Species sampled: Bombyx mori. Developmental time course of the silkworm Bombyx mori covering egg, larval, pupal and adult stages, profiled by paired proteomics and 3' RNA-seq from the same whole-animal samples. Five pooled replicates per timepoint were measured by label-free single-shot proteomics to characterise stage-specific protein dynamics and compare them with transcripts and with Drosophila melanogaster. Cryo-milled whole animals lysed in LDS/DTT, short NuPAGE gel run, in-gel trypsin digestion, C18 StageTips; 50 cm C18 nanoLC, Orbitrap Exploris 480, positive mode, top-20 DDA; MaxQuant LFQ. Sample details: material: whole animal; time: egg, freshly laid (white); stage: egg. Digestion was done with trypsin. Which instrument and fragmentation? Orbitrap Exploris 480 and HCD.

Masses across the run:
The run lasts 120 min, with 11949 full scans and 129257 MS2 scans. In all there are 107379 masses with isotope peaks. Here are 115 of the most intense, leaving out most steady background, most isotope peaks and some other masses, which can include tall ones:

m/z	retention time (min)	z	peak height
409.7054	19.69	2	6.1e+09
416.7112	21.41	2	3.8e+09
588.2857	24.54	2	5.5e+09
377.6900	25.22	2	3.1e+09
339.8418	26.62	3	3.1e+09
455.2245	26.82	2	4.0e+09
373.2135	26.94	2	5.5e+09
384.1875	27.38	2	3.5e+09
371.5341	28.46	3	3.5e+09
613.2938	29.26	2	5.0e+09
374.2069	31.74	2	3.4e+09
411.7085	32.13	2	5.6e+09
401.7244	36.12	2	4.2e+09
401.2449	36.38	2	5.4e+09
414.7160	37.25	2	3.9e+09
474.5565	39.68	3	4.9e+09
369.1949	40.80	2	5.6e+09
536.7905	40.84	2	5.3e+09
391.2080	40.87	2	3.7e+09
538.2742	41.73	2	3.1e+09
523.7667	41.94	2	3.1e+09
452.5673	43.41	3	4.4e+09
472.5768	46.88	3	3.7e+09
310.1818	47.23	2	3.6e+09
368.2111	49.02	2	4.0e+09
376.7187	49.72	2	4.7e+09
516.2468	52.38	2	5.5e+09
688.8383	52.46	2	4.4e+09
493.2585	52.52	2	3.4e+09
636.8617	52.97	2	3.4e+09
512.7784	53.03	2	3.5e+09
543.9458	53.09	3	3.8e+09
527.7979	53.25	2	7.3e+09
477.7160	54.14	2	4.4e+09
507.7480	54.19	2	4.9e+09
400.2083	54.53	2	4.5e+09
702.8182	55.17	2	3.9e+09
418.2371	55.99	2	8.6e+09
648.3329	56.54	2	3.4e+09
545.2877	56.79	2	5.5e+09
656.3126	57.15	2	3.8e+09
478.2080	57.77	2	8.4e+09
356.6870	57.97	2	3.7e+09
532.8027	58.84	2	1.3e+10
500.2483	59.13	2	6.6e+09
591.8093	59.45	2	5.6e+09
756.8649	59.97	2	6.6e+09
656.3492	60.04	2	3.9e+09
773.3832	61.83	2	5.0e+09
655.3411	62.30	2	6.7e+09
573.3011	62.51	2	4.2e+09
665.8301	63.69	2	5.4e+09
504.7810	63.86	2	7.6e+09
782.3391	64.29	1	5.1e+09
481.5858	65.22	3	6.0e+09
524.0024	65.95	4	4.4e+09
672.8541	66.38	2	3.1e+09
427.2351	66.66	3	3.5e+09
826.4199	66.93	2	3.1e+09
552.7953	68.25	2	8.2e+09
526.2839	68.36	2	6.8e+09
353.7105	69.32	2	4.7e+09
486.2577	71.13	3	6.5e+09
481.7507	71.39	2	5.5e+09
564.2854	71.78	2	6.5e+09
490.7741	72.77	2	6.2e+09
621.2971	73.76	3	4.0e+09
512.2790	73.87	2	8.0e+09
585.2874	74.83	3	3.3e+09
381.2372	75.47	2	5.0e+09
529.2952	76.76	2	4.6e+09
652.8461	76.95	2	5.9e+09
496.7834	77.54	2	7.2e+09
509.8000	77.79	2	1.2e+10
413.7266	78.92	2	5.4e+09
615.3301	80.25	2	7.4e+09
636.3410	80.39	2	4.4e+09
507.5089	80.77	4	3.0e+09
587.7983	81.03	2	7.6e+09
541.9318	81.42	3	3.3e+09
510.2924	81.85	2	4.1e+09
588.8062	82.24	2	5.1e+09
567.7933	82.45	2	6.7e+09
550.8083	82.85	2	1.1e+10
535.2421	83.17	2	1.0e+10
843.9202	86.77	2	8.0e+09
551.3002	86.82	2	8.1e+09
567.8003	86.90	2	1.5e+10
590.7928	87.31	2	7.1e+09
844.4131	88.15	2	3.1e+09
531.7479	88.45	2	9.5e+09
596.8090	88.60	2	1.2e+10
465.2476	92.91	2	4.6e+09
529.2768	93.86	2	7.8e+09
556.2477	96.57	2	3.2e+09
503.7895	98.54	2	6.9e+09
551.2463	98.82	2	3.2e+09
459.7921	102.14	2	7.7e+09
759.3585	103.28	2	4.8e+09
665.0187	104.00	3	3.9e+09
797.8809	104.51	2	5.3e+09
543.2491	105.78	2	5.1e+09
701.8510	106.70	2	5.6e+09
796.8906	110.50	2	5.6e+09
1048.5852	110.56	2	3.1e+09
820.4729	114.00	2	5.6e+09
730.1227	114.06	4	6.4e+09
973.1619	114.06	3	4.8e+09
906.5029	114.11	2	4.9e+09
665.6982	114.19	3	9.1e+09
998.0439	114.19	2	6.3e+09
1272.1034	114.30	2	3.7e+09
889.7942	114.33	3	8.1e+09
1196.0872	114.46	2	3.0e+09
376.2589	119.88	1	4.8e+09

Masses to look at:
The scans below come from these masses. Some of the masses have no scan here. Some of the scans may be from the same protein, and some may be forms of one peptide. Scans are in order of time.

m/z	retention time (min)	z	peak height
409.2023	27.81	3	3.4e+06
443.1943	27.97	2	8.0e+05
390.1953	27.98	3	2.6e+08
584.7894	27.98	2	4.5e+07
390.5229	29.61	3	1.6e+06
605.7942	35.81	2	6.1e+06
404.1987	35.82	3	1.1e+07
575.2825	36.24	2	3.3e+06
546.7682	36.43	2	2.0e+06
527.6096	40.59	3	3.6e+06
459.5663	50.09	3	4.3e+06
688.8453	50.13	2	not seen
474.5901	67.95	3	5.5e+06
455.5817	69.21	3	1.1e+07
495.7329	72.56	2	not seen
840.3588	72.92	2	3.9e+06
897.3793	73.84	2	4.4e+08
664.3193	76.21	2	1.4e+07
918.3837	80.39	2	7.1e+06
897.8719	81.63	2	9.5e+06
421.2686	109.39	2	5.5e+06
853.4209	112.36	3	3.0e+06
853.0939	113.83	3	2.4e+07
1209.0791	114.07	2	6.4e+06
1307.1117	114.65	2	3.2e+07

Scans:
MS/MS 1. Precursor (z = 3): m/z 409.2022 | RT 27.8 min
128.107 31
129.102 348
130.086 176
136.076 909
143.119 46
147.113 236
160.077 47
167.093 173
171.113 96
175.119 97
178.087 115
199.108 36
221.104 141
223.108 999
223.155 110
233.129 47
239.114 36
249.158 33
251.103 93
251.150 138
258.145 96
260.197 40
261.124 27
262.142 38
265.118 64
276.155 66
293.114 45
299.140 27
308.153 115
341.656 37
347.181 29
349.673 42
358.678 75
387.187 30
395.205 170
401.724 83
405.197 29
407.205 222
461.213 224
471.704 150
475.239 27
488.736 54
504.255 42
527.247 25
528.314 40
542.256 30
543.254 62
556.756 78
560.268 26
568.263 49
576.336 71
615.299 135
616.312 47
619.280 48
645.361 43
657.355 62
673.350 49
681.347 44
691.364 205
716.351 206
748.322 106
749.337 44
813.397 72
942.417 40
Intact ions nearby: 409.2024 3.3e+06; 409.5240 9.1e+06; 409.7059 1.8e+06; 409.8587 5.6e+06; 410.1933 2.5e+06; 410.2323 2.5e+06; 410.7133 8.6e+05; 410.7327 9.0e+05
Best match: LGIH(+57.02)EDSQNR
Probability correct: 40%
Source protein: Heat shock protein 83 (Hsp83, Q9BLC5), if the peptide is right
Identified fragments:
143.119 → a2
171.113 → b2
175.119 → y1
405.197 → b7(2+)
471.704 → y7(2+)
504.255 → y4
556.756 → y9(2+)
619.280 → y5
748.322 → y6
942.417 → y7

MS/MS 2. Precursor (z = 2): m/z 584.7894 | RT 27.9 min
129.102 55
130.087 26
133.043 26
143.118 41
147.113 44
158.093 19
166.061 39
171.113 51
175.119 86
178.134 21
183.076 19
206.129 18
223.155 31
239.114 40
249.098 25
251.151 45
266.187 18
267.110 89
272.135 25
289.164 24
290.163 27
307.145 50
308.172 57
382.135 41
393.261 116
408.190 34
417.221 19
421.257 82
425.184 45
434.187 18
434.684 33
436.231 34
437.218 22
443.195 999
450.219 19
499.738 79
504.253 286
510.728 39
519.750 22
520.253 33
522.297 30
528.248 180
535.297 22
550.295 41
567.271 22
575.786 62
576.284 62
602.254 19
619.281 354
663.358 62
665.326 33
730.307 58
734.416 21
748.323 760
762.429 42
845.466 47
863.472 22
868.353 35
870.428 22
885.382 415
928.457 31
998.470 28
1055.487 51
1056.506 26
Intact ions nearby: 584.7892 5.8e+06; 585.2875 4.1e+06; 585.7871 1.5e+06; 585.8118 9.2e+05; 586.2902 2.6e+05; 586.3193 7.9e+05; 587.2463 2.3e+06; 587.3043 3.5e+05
Best match: LGIHEDSQNR
Probability correct: 99%
Source protein: Heat shock protein 83 (Hsp83, Q9BLC5)
Identified fragments:
143.118 → a2
158.093 → y1-NH3
171.113 → b2
175.119 → y1
223.155 → int IH-CO
239.114 → int HE-CO
249.098 → int HE-H2O
251.151 → int IH
266.187 → b3-H2O
267.110 → int HE
272.135 → y2-NH3
289.164 → y2
308.172 → int GIH
382.135 → int HED
393.261 → a4
417.221 → y3
421.257 → b4
434.187 → y7-H2O(2+)
434.684 → y7-NH3(2+)
437.218 → int GIHE
443.195 → y7(2+)
499.738 → y8(2+)
504.253 → y4
528.248 → y9(2+)
550.295 → b5
575.786 → precursor-H2O(2+)
576.284 → precursor-H2O(2+) M+1
602.254 → y5-NH3
619.281 → y5
665.326 → b6
730.307 → y6-H2O
748.323 → y6
868.353 → y7-NH3
885.382 → y7
998.470 → y8
1055.487 → y9

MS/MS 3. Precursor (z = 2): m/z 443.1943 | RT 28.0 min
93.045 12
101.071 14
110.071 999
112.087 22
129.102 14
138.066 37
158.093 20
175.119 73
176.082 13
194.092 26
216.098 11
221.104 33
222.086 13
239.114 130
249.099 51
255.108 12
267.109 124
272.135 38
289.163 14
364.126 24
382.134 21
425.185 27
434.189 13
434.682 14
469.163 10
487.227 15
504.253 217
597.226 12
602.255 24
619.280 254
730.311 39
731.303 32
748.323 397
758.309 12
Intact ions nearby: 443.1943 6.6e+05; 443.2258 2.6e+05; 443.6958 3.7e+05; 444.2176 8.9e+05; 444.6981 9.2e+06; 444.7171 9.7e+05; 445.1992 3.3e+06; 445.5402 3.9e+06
Compared with scan 2, the neutral mass is about 283.19 Da lighter. The two peak together, so the shorter may have broken off the longer in the ion source. The peaks in common include scan 2's y1, y2, y4, y5 and y6. Shifted by that mass: scan 2's b5 to 267.109 (b2 here), b6 to 382.134 (b3 here).
Best match: HEDSQNR
Probability correct: 99%
Source protein: Heat shock protein 83 (Hsp83, Q9BLC5)
Identified fragments:
101.071 → immonium Q
110.071 → immonium H
112.087 → immonium R-NH3
158.093 → y1-NH3
175.119 → y1
216.098 → int SQ
239.114 → a2
249.099 → b2-H2O
267.109 → b2
272.135 → y2-NH3
289.163 → y2
364.126 → b3-H2O
382.134 → b3
434.189 → precursor-H2O(2+)
434.682 → precursor-NH3(2+)
469.163 → b4
487.227 → y4-NH3
504.253 → y4
597.226 → b5
602.255 → y5-NH3
619.280 → y5
730.311 → y6-H2O
748.323 → y6

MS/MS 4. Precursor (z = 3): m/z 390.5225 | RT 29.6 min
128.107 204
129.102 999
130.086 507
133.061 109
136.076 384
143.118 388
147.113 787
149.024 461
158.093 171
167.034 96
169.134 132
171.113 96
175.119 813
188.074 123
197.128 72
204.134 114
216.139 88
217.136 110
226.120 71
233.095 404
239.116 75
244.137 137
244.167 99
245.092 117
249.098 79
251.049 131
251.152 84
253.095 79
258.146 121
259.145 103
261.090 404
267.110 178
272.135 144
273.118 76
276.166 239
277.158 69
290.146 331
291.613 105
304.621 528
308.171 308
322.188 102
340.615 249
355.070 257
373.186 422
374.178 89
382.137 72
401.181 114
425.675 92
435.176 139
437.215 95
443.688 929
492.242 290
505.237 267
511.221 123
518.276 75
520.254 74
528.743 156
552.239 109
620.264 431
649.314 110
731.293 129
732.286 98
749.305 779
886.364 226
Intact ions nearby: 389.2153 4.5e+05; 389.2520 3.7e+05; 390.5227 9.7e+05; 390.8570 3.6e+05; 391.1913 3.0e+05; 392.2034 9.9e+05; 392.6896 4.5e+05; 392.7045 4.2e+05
Against scan 2, this peptide measures about 0.98 Da heavier. Recurring here: that scan's b2 and y1. Shifted by that mass: scan 2's y2 to 290.146, y4 to 505.237, y5 to 620.264, y6 to 749.305, y7 to 886.364.
Best match: LGIHEDSQN(+0.98)R
Probability correct: 99%
Source protein: Heat shock protein 83 (Hsp83, Q9BLC5)
Identified fragments:
143.118 → a2
158.093 → y1-NH3
171.113 → b2
175.119 → y1
272.135 → y2-H2O
273.118 → y2-NH3
290.146 → y2
308.171 → int GIH
382.137 → int HED
401.181 → y3-NH3
435.176 → y7-NH3(2+)
437.215 → int GIHE
443.688 → y7(2+)
505.237 → y4
528.743 → y9(2+)
620.264 → y5
731.293 → y6-H2O
732.286 → y6-NH3
749.305 → y6
886.364 → y7

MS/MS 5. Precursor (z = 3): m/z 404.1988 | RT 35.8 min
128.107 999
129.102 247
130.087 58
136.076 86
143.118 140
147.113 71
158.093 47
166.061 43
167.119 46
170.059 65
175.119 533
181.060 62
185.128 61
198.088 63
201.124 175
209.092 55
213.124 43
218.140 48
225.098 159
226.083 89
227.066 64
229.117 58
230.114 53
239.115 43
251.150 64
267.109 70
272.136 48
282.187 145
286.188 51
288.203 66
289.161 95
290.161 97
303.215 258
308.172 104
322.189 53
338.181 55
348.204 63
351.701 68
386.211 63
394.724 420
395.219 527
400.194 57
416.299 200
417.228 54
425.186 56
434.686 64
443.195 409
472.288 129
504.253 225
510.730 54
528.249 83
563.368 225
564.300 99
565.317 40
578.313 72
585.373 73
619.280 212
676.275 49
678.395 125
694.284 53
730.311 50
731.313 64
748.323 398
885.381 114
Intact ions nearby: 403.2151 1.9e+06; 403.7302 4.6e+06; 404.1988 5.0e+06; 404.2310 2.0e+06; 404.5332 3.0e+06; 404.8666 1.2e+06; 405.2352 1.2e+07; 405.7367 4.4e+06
Against scan 2, the neutral mass is about 42.01 Da heavier. Recurring here: that scan's y1, y2, y4, y5, y6, y7, y7(2+) and y9(2+). Shifted by that mass: that scan's b2 to 213.124.
Best match: (+42.01)-LGIHEDSQNR
Probability correct: 85%
Source protein: Heat shock protein 83 (Hsp83, Q9BLC5)
Identified fragments:
128.107 → a1
158.093 → y1-NH3
175.119 → y1
185.128 → a2
213.124 → b2
239.115 → int HE-CO
251.150 → int IH
267.109 → int HE
272.136 → y2-NH3
289.161 → y2
308.172 → int GIH
400.194 → y3-NH3
434.686 → y7-NH3(2+)
443.195 → y7(2+)
504.253 → y4
528.249 → y9(2+)
619.280 → y5
730.311 → y6-H2O
748.323 → y6
885.381 → y7

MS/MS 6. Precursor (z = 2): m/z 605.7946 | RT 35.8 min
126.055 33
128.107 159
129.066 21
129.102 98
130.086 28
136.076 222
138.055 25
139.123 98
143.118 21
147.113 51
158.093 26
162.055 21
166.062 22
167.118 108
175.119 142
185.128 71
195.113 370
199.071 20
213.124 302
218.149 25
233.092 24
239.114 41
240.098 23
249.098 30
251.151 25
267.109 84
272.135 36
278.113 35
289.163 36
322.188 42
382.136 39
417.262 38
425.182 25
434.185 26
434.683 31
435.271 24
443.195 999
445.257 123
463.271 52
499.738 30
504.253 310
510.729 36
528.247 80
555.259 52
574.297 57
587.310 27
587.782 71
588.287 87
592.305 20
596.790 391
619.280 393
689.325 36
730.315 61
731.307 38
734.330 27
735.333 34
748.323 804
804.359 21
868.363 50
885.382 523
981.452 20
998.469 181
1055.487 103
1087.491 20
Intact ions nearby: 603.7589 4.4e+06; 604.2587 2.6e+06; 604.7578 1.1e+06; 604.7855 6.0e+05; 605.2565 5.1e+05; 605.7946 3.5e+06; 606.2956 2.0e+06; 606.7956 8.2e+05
Same neutral mass as scan 5, in a different charge state and at about the same time. Recurring here: scan 5's y1, y2, y4, y5, y6, y7, y7(2+) and y9(2+).
Best match: (+42.01)-LGIHEDSQNR
Probability correct: 85%
Source protein: Heat shock protein 83 (Hsp83, Q9BLC5)
Identified fragments:
128.107 → a1
158.093 → y1-NH3
175.119 → y1
185.128 → a2
195.113 → b2-H2O
213.124 → b2
239.114 → int HE-CO
249.098 → int HE-H2O
251.151 → int IH
267.109 → int HE
272.135 → y2-NH3
289.163 → y2
382.136 → int HED
434.185 → y7-H2O(2+)
434.683 → y7-NH3(2+)
435.271 → a4
443.195 → y7(2+)
445.257 → b4-H2O
463.271 → b4
499.738 → y8(2+)
504.253 → y4
528.247 → y9(2+)
574.297 → b5-H2O
592.305 → b5
596.790 → precursor-H2O(2+)
619.280 → y5
689.325 → b6-H2O
730.315 → y6-H2O
748.323 → y6
868.363 → y7-NH3
885.382 → y7
998.469 → y8
1055.487 → y9

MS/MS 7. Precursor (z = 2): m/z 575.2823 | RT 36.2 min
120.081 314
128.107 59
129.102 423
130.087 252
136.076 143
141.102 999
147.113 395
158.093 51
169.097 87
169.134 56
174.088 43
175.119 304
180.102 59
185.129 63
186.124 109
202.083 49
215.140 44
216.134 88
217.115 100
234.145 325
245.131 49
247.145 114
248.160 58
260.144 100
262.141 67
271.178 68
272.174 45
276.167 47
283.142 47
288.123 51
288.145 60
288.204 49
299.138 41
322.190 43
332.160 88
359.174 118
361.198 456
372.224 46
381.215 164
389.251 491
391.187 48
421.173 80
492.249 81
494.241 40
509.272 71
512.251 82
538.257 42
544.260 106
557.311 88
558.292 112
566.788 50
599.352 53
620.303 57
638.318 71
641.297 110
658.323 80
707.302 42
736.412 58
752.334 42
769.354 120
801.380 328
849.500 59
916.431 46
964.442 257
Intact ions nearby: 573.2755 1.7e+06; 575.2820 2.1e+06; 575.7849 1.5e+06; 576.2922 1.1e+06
Best match: K(+57.02)YYEQFSK
Probability correct: 50%
Also possible: (+57.02)-KYYEQFSK (confidence 35%)
Source protein: Heat shock protein 83 (Hsp83, Q9BLC5)
Identified fragments (first sequence):
120.081 → immonium F
129.102 → y1-H2O
130.087 → y1-NH3
136.076 → immonium Y
147.113 → y1
216.134 → y2-H2O
217.115 → y2-NH3
234.145 → y2
332.160 → b2-NH3
381.215 → y3
421.173 → int YEQ
492.249 → y4-NH3
494.241 → b3-H2O
509.272 → y4
512.251 → b3
620.303 → y5-H2O
638.318 → y5
641.297 → b4
752.334 → b5-NH3
769.354 → b5
801.380 → y6
916.431 → b6
964.442 → y7

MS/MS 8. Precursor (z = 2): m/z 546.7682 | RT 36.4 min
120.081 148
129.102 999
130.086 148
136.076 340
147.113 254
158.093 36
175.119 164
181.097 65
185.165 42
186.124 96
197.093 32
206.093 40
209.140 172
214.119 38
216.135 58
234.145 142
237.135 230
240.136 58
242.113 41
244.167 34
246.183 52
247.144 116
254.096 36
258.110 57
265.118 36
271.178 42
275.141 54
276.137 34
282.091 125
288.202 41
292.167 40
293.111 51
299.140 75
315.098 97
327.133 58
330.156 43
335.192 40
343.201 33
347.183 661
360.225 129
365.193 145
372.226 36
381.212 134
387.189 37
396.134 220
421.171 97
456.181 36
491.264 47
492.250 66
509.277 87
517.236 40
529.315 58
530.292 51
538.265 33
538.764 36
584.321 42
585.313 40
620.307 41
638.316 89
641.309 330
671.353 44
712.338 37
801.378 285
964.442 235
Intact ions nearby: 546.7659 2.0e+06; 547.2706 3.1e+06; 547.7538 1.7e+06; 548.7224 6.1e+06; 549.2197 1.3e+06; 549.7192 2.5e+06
Best match: KYYEQFSK
Probability correct: 90%
Source protein: Heat shock protein 83 (Hsp83, Q9BLC5)
Identified fragments:
120.081 → immonium F
129.102 → y1-H2O
130.086 → y1-NH3
136.076 → immonium Y
147.113 → y1
216.135 → y2-H2O
234.145 → y2
275.141 → b2-NH3
292.167 → b2
381.212 → y3
421.171 → int YEQ
456.181 → int YYE
491.264 → y4-H2O
492.250 → y4-NH3
509.277 → y4
538.265 → precursor-NH3(2+)
538.764 → precursor-NH3(2+) M+1
620.307 → y5-H2O
638.316 → y5
712.338 → b5
801.378 → y6
964.442 → y7

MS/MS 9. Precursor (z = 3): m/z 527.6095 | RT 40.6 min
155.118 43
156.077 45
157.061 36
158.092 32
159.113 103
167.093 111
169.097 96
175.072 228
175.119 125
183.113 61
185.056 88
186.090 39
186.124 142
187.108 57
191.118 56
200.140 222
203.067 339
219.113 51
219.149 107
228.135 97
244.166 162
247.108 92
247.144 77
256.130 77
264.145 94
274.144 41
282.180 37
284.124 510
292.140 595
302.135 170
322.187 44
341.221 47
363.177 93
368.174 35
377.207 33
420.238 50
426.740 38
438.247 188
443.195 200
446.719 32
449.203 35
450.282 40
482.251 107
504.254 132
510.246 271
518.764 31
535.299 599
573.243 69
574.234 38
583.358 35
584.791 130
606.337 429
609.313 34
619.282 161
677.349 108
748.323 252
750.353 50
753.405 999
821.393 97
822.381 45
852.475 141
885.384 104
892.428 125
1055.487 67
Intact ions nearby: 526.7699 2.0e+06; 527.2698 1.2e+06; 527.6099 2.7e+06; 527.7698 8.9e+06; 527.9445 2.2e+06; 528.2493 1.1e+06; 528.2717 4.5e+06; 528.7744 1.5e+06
Relative to scan 2, the neutral mass is about 412.24 Da heavier. Recurring here: scan 2's y1, y4, y5, y6, y7, y7(2+) and y9. Moved by the same mass: scan 2's b2 to 583.358 (b5 here).
Best match: NLK(+57.02)LGIHEDSQNR
Probability correct: 90%
Source protein: Heat shock protein 83 (Hsp83, Q9BLC5)
Identified fragments:
158.092 → y1-NH3
175.119 → y1
200.140 → a2
228.135 → b2
443.195 → y7(2+)
504.254 → y4
583.358 → b5
584.791 → y10(2+)
619.282 → y5
677.349 → y11(2+)
748.323 → y6
885.384 → y7
1055.487 → y9

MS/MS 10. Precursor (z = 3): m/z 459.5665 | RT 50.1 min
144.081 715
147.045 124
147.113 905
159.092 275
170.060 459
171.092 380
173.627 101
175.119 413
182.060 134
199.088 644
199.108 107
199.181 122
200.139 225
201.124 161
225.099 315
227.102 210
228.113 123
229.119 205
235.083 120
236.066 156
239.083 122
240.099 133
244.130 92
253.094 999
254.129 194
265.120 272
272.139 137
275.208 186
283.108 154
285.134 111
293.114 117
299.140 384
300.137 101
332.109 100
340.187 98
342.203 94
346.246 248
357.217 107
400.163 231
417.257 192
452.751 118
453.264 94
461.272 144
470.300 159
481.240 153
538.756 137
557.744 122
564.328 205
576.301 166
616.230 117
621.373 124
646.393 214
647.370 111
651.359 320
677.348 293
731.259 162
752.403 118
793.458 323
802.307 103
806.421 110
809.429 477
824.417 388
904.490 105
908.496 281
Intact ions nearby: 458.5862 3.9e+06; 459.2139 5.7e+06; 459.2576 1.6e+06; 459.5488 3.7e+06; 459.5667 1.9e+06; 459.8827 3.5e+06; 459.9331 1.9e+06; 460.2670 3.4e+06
Best match: YYEQFSK(+57.02)NLK
Probability correct: 40%
Source protein: Heat shock protein 83 (Hsp83, Q9BLC5), if the peptide is right
Identified fragments:
147.113 → y1
299.140 → a2
357.217 → y3-NH3
452.751 → y7-NH3(2+)
646.393 → y5
793.458 → y6
904.490 → y7-NH3

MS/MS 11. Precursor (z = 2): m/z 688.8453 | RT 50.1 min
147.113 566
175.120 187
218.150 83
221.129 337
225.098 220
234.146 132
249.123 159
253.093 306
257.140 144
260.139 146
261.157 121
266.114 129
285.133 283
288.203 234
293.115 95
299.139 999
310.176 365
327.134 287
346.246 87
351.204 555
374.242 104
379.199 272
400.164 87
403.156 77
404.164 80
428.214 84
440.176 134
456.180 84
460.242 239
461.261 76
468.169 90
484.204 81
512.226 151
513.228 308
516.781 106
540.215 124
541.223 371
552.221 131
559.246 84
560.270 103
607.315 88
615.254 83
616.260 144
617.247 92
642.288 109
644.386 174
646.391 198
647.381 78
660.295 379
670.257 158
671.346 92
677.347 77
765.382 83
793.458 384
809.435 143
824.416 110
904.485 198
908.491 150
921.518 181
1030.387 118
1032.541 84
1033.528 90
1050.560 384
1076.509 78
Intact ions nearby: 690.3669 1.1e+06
Best match: YYEQFSK(+57.02)NLK
Probability correct: 75%
Source protein: Heat shock protein 83 (Hsp83, Q9BLC5), if the peptide is right
Identified fragments:
147.113 → y1
299.139 → a2
327.134 → b2
374.242 → y3
456.180 → b3
461.261 → y7(2+)
516.781 → y8-H2O(2+)
559.246 → b8(2+)
607.315 → y9(2+)
646.391 → y5
793.458 → y6
904.485 → y7-NH3
921.518 → y7
1032.541 → y8-H2O
1033.528 → y8-NH3
1050.560 → y8

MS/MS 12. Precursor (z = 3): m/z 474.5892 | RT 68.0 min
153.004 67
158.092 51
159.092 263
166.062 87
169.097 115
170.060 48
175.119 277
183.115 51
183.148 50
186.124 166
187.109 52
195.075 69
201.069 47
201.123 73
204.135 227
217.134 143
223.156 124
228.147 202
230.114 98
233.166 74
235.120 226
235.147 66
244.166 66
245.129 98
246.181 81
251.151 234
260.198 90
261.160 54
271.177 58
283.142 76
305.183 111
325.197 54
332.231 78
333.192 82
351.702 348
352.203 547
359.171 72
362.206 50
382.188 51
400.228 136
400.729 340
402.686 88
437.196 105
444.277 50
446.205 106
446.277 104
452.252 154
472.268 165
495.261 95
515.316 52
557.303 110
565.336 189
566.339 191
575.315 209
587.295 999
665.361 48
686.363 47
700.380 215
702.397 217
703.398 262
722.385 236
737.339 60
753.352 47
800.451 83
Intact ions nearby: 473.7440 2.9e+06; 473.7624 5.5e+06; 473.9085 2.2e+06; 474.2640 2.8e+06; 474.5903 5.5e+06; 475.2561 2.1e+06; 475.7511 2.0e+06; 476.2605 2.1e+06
Best match: RAPFDLFENKK(+57.02)
Probability correct: 70%
Also possible: RAPFDLFENK(+57.02)K (confidence 5%)
Source protein: Heat shock protein 83 (Hsp83, Q9BLC5), if the peptide is right
Identified fragments (first sequence):
186.124 → y1-H2O
187.109 → y1-NH3
204.135 → y1
228.147 → b2
325.197 → b3
332.231 → y2
444.277 → a4
446.277 → y3
472.268 → b4
557.303 → y4-H2O
575.315 → y4
587.295 → b5
700.380 → b6
722.385 → y5

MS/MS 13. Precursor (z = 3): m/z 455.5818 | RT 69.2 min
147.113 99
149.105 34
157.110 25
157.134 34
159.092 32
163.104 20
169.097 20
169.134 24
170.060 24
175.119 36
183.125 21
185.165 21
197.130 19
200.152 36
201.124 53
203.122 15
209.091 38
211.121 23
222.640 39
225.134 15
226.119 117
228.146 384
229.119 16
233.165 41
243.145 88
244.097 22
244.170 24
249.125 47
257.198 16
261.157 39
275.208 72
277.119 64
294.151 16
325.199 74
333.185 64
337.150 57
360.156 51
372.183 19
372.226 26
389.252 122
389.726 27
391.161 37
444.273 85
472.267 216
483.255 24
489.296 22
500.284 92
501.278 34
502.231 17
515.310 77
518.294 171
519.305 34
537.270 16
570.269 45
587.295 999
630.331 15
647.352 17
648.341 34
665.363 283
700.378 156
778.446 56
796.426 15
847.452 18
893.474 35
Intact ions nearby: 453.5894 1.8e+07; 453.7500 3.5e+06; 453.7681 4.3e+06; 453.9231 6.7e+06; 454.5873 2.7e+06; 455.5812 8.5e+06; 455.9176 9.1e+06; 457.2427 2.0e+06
Best match: RAPFDLFENKK
Probability correct: 99%
Source protein: Heat shock protein 83 (Hsp83, Q9BLC5)
Identified fragments:
147.113 → y1
163.104 → b3(2+)
169.097 → int AP
200.152 → a2
201.124 → int DL-CO
211.121 → b2-NH3
228.146 → b2
229.119 → int DL
243.145 → int NK
249.125 → int FE-CO
257.198 → y2-H2O
275.208 → y2
277.119 → int FE
294.151 → b5(2+)
325.199 → b3
333.185 → y5(2+)
360.156 → int PFD
372.226 → y3-NH3
389.252 → y3
389.726 → y6(2+)
391.161 → int FEN
444.273 → a4
472.267 → b4
500.284 → y4-H2O
518.294 → y4
570.269 → b5-NH3
587.295 → b5
647.352 → y5-H2O
648.341 → y5-NH3
665.363 → y5
700.378 → b6
778.446 → y6
847.452 → b7
893.474 → y7

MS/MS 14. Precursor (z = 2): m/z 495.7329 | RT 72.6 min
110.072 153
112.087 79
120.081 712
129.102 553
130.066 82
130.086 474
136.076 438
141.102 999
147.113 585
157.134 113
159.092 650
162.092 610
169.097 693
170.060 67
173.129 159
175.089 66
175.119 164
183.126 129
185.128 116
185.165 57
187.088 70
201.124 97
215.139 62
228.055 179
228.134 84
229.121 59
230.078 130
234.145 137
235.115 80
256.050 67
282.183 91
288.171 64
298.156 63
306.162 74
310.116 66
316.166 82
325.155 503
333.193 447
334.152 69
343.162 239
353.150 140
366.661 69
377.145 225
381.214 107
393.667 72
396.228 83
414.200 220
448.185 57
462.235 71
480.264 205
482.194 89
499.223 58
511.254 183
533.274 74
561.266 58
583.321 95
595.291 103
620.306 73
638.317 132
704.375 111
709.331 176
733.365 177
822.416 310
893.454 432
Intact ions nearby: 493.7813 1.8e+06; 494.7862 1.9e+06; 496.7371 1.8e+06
Compared with scan 8, this peptide measures about 102.07 Da lighter. The peaks in common include scan 8's y1, y2, y3 and y5.
Best match: (+26.02)-YYEQFSK
Probability correct: 85%
Source protein: Heat shock protein 83 (Hsp83, Q9BLC5)
Identified fragments:
120.081 → immonium F
129.102 → y1-H2O
130.086 → y1-NH3
136.076 → immonium Y
147.113 → y1
162.092 → a1
234.145 → y2
325.155 → a2
353.150 → b2
381.214 → y3
482.194 → b3
620.306 → y5-H2O
638.317 → y5

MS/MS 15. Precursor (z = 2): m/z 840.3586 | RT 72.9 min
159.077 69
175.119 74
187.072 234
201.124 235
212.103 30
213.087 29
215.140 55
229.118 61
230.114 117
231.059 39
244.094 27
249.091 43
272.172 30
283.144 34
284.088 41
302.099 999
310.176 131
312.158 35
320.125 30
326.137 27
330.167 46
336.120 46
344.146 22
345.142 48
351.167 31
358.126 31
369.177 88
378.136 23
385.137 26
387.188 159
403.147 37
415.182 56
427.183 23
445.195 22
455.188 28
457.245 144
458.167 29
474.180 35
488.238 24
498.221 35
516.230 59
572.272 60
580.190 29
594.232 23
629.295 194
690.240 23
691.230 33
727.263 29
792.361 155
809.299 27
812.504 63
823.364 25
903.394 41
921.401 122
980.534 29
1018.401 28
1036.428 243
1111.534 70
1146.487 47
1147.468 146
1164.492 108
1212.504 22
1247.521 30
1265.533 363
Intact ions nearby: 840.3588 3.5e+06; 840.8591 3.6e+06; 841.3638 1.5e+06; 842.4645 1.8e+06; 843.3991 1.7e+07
Best match: ADDITQDEYGDFYK
Probability correct: 99%
Source protein: Heat shock protein 83 (Hsp83, Q9BLC5)
Identified fragments:
159.077 → a2
187.072 → b2
201.124 → int DI-CO
212.103 → int TQ-H2O
215.140 → int IT
229.118 → int DI
230.114 → int TQ
231.059 → int DD
244.094 → int QD
284.088 → b3-H2O
302.099 → b3
310.176 → y2
312.158 → int DIT-H2O
320.125 → int GDF
330.167 → int DIT
336.120 → int YGD
344.146 → int DDI
345.142 → int TQD
387.188 → a4
415.182 → b4
445.195 → int DDIT
457.245 → y3
474.180 → int TQDE
488.238 → a5
498.221 → b5-H2O
516.230 → b5
572.272 → y4
629.295 → y5
792.361 → y6
903.394 → y7-H2O
921.401 → y7
1036.428 → y8
1147.468 → y9-NH3
1164.492 → y9
1247.521 → y10-H2O
1265.533 → y10

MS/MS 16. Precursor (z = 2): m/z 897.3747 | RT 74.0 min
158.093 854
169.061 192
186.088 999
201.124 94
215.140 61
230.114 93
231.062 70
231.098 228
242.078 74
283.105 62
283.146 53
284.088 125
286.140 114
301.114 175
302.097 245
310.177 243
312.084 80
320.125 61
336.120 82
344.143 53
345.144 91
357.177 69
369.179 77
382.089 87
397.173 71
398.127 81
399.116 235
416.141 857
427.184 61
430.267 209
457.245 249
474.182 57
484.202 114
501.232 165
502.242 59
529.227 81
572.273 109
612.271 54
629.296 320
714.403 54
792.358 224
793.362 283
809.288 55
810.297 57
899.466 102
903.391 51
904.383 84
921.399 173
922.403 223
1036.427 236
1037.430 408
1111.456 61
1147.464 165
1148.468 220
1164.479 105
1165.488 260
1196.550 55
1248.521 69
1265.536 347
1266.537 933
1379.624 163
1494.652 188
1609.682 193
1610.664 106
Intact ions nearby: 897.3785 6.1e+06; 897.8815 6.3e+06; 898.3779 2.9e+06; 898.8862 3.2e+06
Against scan 15, the neutral mass is about 114.03 Da heavier. The peaks in common include that scan's y3, y4, y5, y6, y7, y8, y9 and y10. Shifted by that mass: that scan's b3 to 416.141 (b4 here), b4 to 529.227 (b5 here).
Best match: NADDITQDEYGDFYK
Probability correct: 90%
Source protein: Heat shock protein 83 (Hsp83, Q9BLC5)
Identified fragments:
158.093 → a2
169.061 → b2-NH3
186.088 → b2
215.140 → int IT
230.114 → int TQ
231.062 → int DD
283.105 → b3-H2O
284.088 → b3-NH3
301.114 → b3
302.097 → int ADD
310.177 → y2
320.125 → int GDF
336.120 → int YGD
344.143 → int DDI
345.144 → int TQD
398.127 → b4-H2O
399.116 → b4-NH3
416.141 → b4
457.245 → y3
474.182 → int TQDE
501.232 → a5
529.227 → b5
572.273 → y4
629.296 → y5
792.358 → y6
903.391 → y7-H2O
921.399 → y7
1036.427 → y8
1147.464 → b10-H2O
1148.468 → b10-H2O M+1
1164.479 → y9
1265.536 → y10

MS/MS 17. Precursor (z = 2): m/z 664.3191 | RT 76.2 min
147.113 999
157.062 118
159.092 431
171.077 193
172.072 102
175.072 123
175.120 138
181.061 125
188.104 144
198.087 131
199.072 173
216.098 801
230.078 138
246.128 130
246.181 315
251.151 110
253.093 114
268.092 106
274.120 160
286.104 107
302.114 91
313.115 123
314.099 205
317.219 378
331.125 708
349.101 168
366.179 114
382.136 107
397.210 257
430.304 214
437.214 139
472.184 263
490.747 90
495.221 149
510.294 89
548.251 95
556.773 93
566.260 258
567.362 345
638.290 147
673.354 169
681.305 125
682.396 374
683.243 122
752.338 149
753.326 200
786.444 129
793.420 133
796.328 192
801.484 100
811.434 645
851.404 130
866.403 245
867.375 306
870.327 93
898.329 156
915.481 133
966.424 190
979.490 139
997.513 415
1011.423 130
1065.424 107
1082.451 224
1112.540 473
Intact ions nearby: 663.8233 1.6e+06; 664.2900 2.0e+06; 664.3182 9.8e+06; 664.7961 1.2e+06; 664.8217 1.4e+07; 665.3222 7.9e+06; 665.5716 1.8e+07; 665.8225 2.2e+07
Best match: TNDWEDHLAVK
Probability correct: 99%
Source protein: Heat shock protein 83 (Hsp83, Q9BLC5)
Identified fragments:
147.113 → y1
159.092 → immonium W
188.104 → a2
198.087 → b2-H2O
199.072 → b2-NH3
216.098 → b2
230.078 → int ND
246.181 → y2
251.151 → int HL
253.093 → int DH
274.120 → int DW-CO
302.114 → int DW
313.115 → b3-H2O
314.099 → b3-NH3
317.219 → y3
331.125 → b3
366.179 → int DHL
382.136 → int EDH
430.304 → y4
437.214 → int DHLA
490.747 → y8-NH3(2+)
495.221 → int EDHL
556.773 → y9(2+)
567.362 → y5
682.396 → y6
793.420 → y7-H2O
811.434 → y7
898.329 → b7
997.513 → y8
1011.423 → b8
1065.424 → b9-NH3
1082.451 → b9
1112.540 → y9

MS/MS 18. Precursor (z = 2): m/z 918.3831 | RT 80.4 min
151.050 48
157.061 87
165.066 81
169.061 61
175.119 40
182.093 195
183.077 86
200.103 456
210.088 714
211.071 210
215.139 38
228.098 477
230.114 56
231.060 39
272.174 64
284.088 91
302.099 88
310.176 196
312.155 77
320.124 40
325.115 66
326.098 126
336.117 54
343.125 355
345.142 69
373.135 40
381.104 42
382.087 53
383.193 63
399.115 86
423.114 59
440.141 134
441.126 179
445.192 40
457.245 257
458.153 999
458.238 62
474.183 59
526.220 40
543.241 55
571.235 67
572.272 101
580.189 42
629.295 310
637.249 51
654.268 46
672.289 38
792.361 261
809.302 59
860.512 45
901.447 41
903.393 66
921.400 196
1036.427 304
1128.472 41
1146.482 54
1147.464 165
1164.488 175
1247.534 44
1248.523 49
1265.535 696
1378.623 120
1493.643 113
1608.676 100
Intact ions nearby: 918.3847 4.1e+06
Best match: (+42.01)-NADDITQDEYGDFYK
Probability correct: 45%
Source protein: Heat shock protein 83 (Hsp83, Q9BLC5), if the peptide is right
Identified fragments:
157.061 → b1
200.103 → a2
210.088 → b2-H2O
211.071 → b2-NH3
215.139 → int IT
228.098 → b2
230.114 → int TQ
231.060 → int DD
302.099 → int ADD
310.176 → y2
320.124 → int GDF
325.115 → b3-H2O
326.098 → b3-NH3
336.117 → int YGD
343.125 → b3
345.142 → int TQD
373.135 → int QDE
440.141 → b4-H2O
441.126 → b4-NH3
445.192 → int DDIT
457.245 → y3
458.153 → b4
474.183 → int TQDE
543.241 → a5
571.235 → b5
572.272 → y4
629.295 → y5
654.268 → b6-H2O
672.289 → b6
792.361 → y6
903.393 → y7-H2O
921.400 → y7
1036.427 → y8
1146.482 → y9-H2O
1147.464 → y9-NH3
1164.488 → y9
1247.534 → y10-H2O
1265.535 → y10
1378.623 → y11
1493.643 → y12
1608.676 → y13

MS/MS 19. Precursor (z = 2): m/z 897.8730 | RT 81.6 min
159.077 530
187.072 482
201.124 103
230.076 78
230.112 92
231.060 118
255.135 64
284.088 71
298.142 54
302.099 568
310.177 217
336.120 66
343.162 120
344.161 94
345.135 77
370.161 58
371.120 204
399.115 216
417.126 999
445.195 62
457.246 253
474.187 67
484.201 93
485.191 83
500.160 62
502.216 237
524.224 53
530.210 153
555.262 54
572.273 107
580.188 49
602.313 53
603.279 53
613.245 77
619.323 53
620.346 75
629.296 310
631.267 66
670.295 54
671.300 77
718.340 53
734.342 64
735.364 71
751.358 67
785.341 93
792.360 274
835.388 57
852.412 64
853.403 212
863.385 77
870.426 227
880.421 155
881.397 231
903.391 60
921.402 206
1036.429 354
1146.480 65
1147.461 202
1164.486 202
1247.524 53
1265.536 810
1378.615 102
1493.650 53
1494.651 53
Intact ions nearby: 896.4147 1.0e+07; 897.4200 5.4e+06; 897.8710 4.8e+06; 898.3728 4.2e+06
Against scan 16, this peptide measures about 1.00 Da heavier. The peaks in common include that scan's y3, y4, y5, y6, y7, y8, y9 and y10. Moved by the same mass: that scan's b5 to 530.210.
Best match: N(+0.98)ADDITQDEYGDFYK
Probability correct: 98%
Source protein: Heat shock protein 83 (Hsp83, Q9BLC5)
Identified fragments:
159.077 → a2
187.072 → b2
230.112 → int TQ
231.060 → int DD
284.088 → b3-H2O
302.099 → b3
310.177 → y2
336.120 → int YGD
399.115 → b4-H2O
417.126 → b4
445.195 → int DDIT
457.246 → y3
474.187 → int TQDE
502.216 → a5
530.210 → b5
572.273 → y4
613.245 → b6-H2O
629.296 → y5
792.360 → y6
903.391 → y7-H2O
921.402 → y7
1036.429 → y8
1146.480 → y9-H2O
1147.461 → y9-NH3
1164.486 → y9
1247.524 → y10-H2O
1265.536 → y10
1378.615 → y11
1493.650 → y12
1494.651 → y12 M+1

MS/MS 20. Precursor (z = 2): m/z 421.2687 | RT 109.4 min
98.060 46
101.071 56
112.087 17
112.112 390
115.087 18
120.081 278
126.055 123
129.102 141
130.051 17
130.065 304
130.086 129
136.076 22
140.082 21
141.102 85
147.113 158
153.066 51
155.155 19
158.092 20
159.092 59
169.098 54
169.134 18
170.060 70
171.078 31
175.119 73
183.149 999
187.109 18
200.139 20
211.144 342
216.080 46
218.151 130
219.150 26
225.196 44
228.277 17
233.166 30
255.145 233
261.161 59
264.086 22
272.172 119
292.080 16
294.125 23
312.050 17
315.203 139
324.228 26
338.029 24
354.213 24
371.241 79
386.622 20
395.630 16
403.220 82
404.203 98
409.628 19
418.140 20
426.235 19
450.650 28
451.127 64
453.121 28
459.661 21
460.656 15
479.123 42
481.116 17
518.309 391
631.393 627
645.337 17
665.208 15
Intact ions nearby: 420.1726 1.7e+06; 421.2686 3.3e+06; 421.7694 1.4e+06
Best match: (+26.02)-ALLFVPR
Probability correct: 85%
Source protein: Heat shock protein 83 (Hsp83, Q9BLC5)
Identified fragments:
98.060 → b1
112.087 → immonium R-NH3
120.081 → immonium F
158.092 → y1-NH3
175.119 → y1
183.149 → a2
211.144 → b2
233.166 → int LF-CO
255.145 → y2-NH3
261.161 → int LF
272.172 → y2
324.228 → b3
354.213 → y3-NH3
371.241 → y3
518.309 → y4
631.393 → y5

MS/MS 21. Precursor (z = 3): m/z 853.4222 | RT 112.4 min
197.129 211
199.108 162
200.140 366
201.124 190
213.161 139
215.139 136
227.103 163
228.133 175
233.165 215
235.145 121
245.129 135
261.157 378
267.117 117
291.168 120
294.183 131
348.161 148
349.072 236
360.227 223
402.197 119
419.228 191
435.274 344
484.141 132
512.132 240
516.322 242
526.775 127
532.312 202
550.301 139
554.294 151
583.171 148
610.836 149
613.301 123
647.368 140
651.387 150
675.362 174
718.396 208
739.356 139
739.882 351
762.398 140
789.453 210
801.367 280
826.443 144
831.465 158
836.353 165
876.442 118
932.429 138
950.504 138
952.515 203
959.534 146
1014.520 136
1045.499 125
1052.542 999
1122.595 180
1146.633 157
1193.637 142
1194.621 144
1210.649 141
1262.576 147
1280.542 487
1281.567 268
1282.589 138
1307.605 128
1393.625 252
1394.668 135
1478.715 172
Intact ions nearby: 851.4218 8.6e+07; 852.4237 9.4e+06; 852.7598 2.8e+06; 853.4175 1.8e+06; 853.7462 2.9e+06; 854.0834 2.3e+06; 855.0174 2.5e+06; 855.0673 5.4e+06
Best match: RVFIMDNC(+57.02)EDLIPEYLN(+0.98)FIR
Probability correct: 99%
Source protein: Heat shock protein 83 (Hsp83, Q9BLC5)
Identified fragments:
360.227 → int VFI
435.274 → y3
526.775 → y8(2+)
550.301 → y4
647.368 → b5
762.398 → b6
826.443 → y6
876.442 → b7
1052.542 → y8
1280.542 → b10
1393.625 → b11

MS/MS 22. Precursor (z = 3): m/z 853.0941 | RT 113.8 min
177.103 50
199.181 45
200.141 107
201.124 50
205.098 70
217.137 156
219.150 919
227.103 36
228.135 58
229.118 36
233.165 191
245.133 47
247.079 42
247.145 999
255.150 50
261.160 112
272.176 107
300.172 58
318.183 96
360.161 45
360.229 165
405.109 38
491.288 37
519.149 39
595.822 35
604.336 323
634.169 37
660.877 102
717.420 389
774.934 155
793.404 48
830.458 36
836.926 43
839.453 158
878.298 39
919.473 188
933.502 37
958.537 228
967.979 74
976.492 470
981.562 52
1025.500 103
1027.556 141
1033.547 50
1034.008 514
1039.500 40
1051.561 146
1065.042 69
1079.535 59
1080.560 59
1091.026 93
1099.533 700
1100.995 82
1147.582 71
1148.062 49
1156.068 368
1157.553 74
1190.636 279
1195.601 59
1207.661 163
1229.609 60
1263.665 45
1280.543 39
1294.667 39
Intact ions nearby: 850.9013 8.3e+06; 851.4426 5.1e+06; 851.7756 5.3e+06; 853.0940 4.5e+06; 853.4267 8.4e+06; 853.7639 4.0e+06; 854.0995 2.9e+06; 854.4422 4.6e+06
Best match: VFIMDNC(+57.02)EDLIPEYLNFIRGV
Probability correct: 90%
Source protein: Heat shock protein 83 (Hsp83, Q9BLC5)
Identified fragments:
200.141 → int LN-CO
217.137 → int IM-CO
219.150 → a2
227.103 → int PE
228.135 → int LN
245.133 → int IM
247.079 → int MD
247.145 → b2
360.161 → int IMD
360.229 → b3
405.109 → int C(+57.02)ED
491.288 → y8(2+)
595.822 → y10-NH3(2+)
604.336 → y10(2+)
660.877 → y11(2+)
717.420 → y12(2+)
774.934 → y13(2+)
830.458 → y14-H2O(2+)
839.453 → y14(2+)
919.473 → y15(2+)
967.979 → y16-NH3(2+)
976.492 → y16(2+)
981.562 → y8
1025.500 → y17-NH3(2+)
1034.008 → y17(2+)
1091.026 → y18-NH3(2+)
1099.533 → y18(2+)
1156.068 → y19(2+)
1190.636 → y10-NH3
1207.661 → y10
1229.609 → y20(2+)

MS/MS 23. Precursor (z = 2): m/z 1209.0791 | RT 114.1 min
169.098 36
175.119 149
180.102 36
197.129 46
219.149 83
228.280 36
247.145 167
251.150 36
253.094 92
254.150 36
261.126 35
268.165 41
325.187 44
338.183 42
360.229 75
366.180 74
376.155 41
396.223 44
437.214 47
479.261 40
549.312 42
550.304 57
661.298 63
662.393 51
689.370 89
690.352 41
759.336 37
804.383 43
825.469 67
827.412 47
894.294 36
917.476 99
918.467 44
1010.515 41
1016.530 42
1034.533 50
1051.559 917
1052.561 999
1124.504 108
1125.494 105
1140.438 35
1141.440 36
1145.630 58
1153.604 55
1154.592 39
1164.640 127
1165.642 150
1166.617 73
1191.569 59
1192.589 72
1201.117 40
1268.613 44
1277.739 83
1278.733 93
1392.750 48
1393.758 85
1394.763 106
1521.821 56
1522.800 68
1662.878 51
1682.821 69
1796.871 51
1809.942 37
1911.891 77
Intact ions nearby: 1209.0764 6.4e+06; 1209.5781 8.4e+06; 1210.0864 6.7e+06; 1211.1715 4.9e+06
Best match: VFIM(+15.99)DNC(+57.02)EDLIPEYLNFIR
Probability correct: 99%
Source protein: Heat shock protein 83 (Hsp83, Q9BLC5)
Identified fragments:
175.119 → y1
219.149 → a2
247.145 → b2
360.229 → b3
376.155 → int IM(+15.99)D
549.312 → y4
662.393 → y5
825.469 → y6
1034.533 → y8-NH3
1051.559 → y8
1052.561 → y8 M+1
1140.438 → b9
1141.440 → b9 M+1
1164.640 → y9
1165.642 → y9 M+1
1277.739 → y10
1278.733 → y10 M+1
1392.750 → y11
1521.821 → y12

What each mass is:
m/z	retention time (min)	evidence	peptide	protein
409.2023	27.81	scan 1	LGIH(+57.02)EDSQNR (only a guess)	Hsp83, if the peptide is right
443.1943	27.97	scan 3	HEDSQNR	Hsp83
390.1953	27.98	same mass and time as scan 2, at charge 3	LGIHEDSQNR	Hsp83
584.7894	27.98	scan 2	LGIHEDSQNR	Hsp83
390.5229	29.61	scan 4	LGIHEDSQN(+0.98)R	Hsp83
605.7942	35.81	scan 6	(+42.01)-LGIHEDSQNR	Hsp83
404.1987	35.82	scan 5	(+42.01)-LGIHEDSQNR	Hsp83
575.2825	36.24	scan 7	K(+57.02)YYEQFSK (site uncertain)	Hsp83
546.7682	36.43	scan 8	KYYEQFSK	Hsp83
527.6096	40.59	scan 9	NLK(+57.02)LGIHEDSQNR	Hsp83
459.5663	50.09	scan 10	YYEQFSK(+57.02)NLK (only a guess)	Hsp83, if the peptide is right
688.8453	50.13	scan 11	YYEQFSK(+57.02)NLK (uncertain)	Hsp83, if the peptide is right
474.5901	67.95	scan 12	RAPFDLFENKK(+57.02) (uncertain)	Hsp83, if the peptide is right
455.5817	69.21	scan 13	RAPFDLFENKK	Hsp83
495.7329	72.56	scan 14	(+26.02)-YYEQFSK	Hsp83
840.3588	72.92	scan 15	ADDITQDEYGDFYK	Hsp83
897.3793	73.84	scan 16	NADDITQDEYGDFYK	Hsp83
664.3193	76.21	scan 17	TNDWEDHLAVK	Hsp83
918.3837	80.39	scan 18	(+42.01)-NADDITQDEYGDFYK (only a guess)	Hsp83, if the peptide is right
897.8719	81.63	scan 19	N(+0.98)ADDITQDEYGDFYK	Hsp83
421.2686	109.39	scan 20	(+26.02)-ALLFVPR	Hsp83
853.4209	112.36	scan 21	RVFIMDNC(+57.02)EDLIPEYLN(+0.98)FIR	Hsp83
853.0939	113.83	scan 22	VFIMDNC(+57.02)EDLIPEYLNFIRGV	Hsp83
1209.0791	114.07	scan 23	VFIM(+15.99)DNC(+57.02)EDLIPEYLNFIR	Hsp83
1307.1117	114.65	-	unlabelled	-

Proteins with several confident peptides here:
- Scans 2, 3, 4, 5, 6, 7, 8, 9, 13, 14, 15, 16, 17, 19, 20, 21, 22 and 23: 13 peptides of Heat shock protein 83 (Hsp83, Q9BLC5). These scans cover residues 285-299, 302-312, 324-341, 352-373 and 421-441 of its 716 residues. Scans 1, 10, 11, 12 and 18 may belong here too.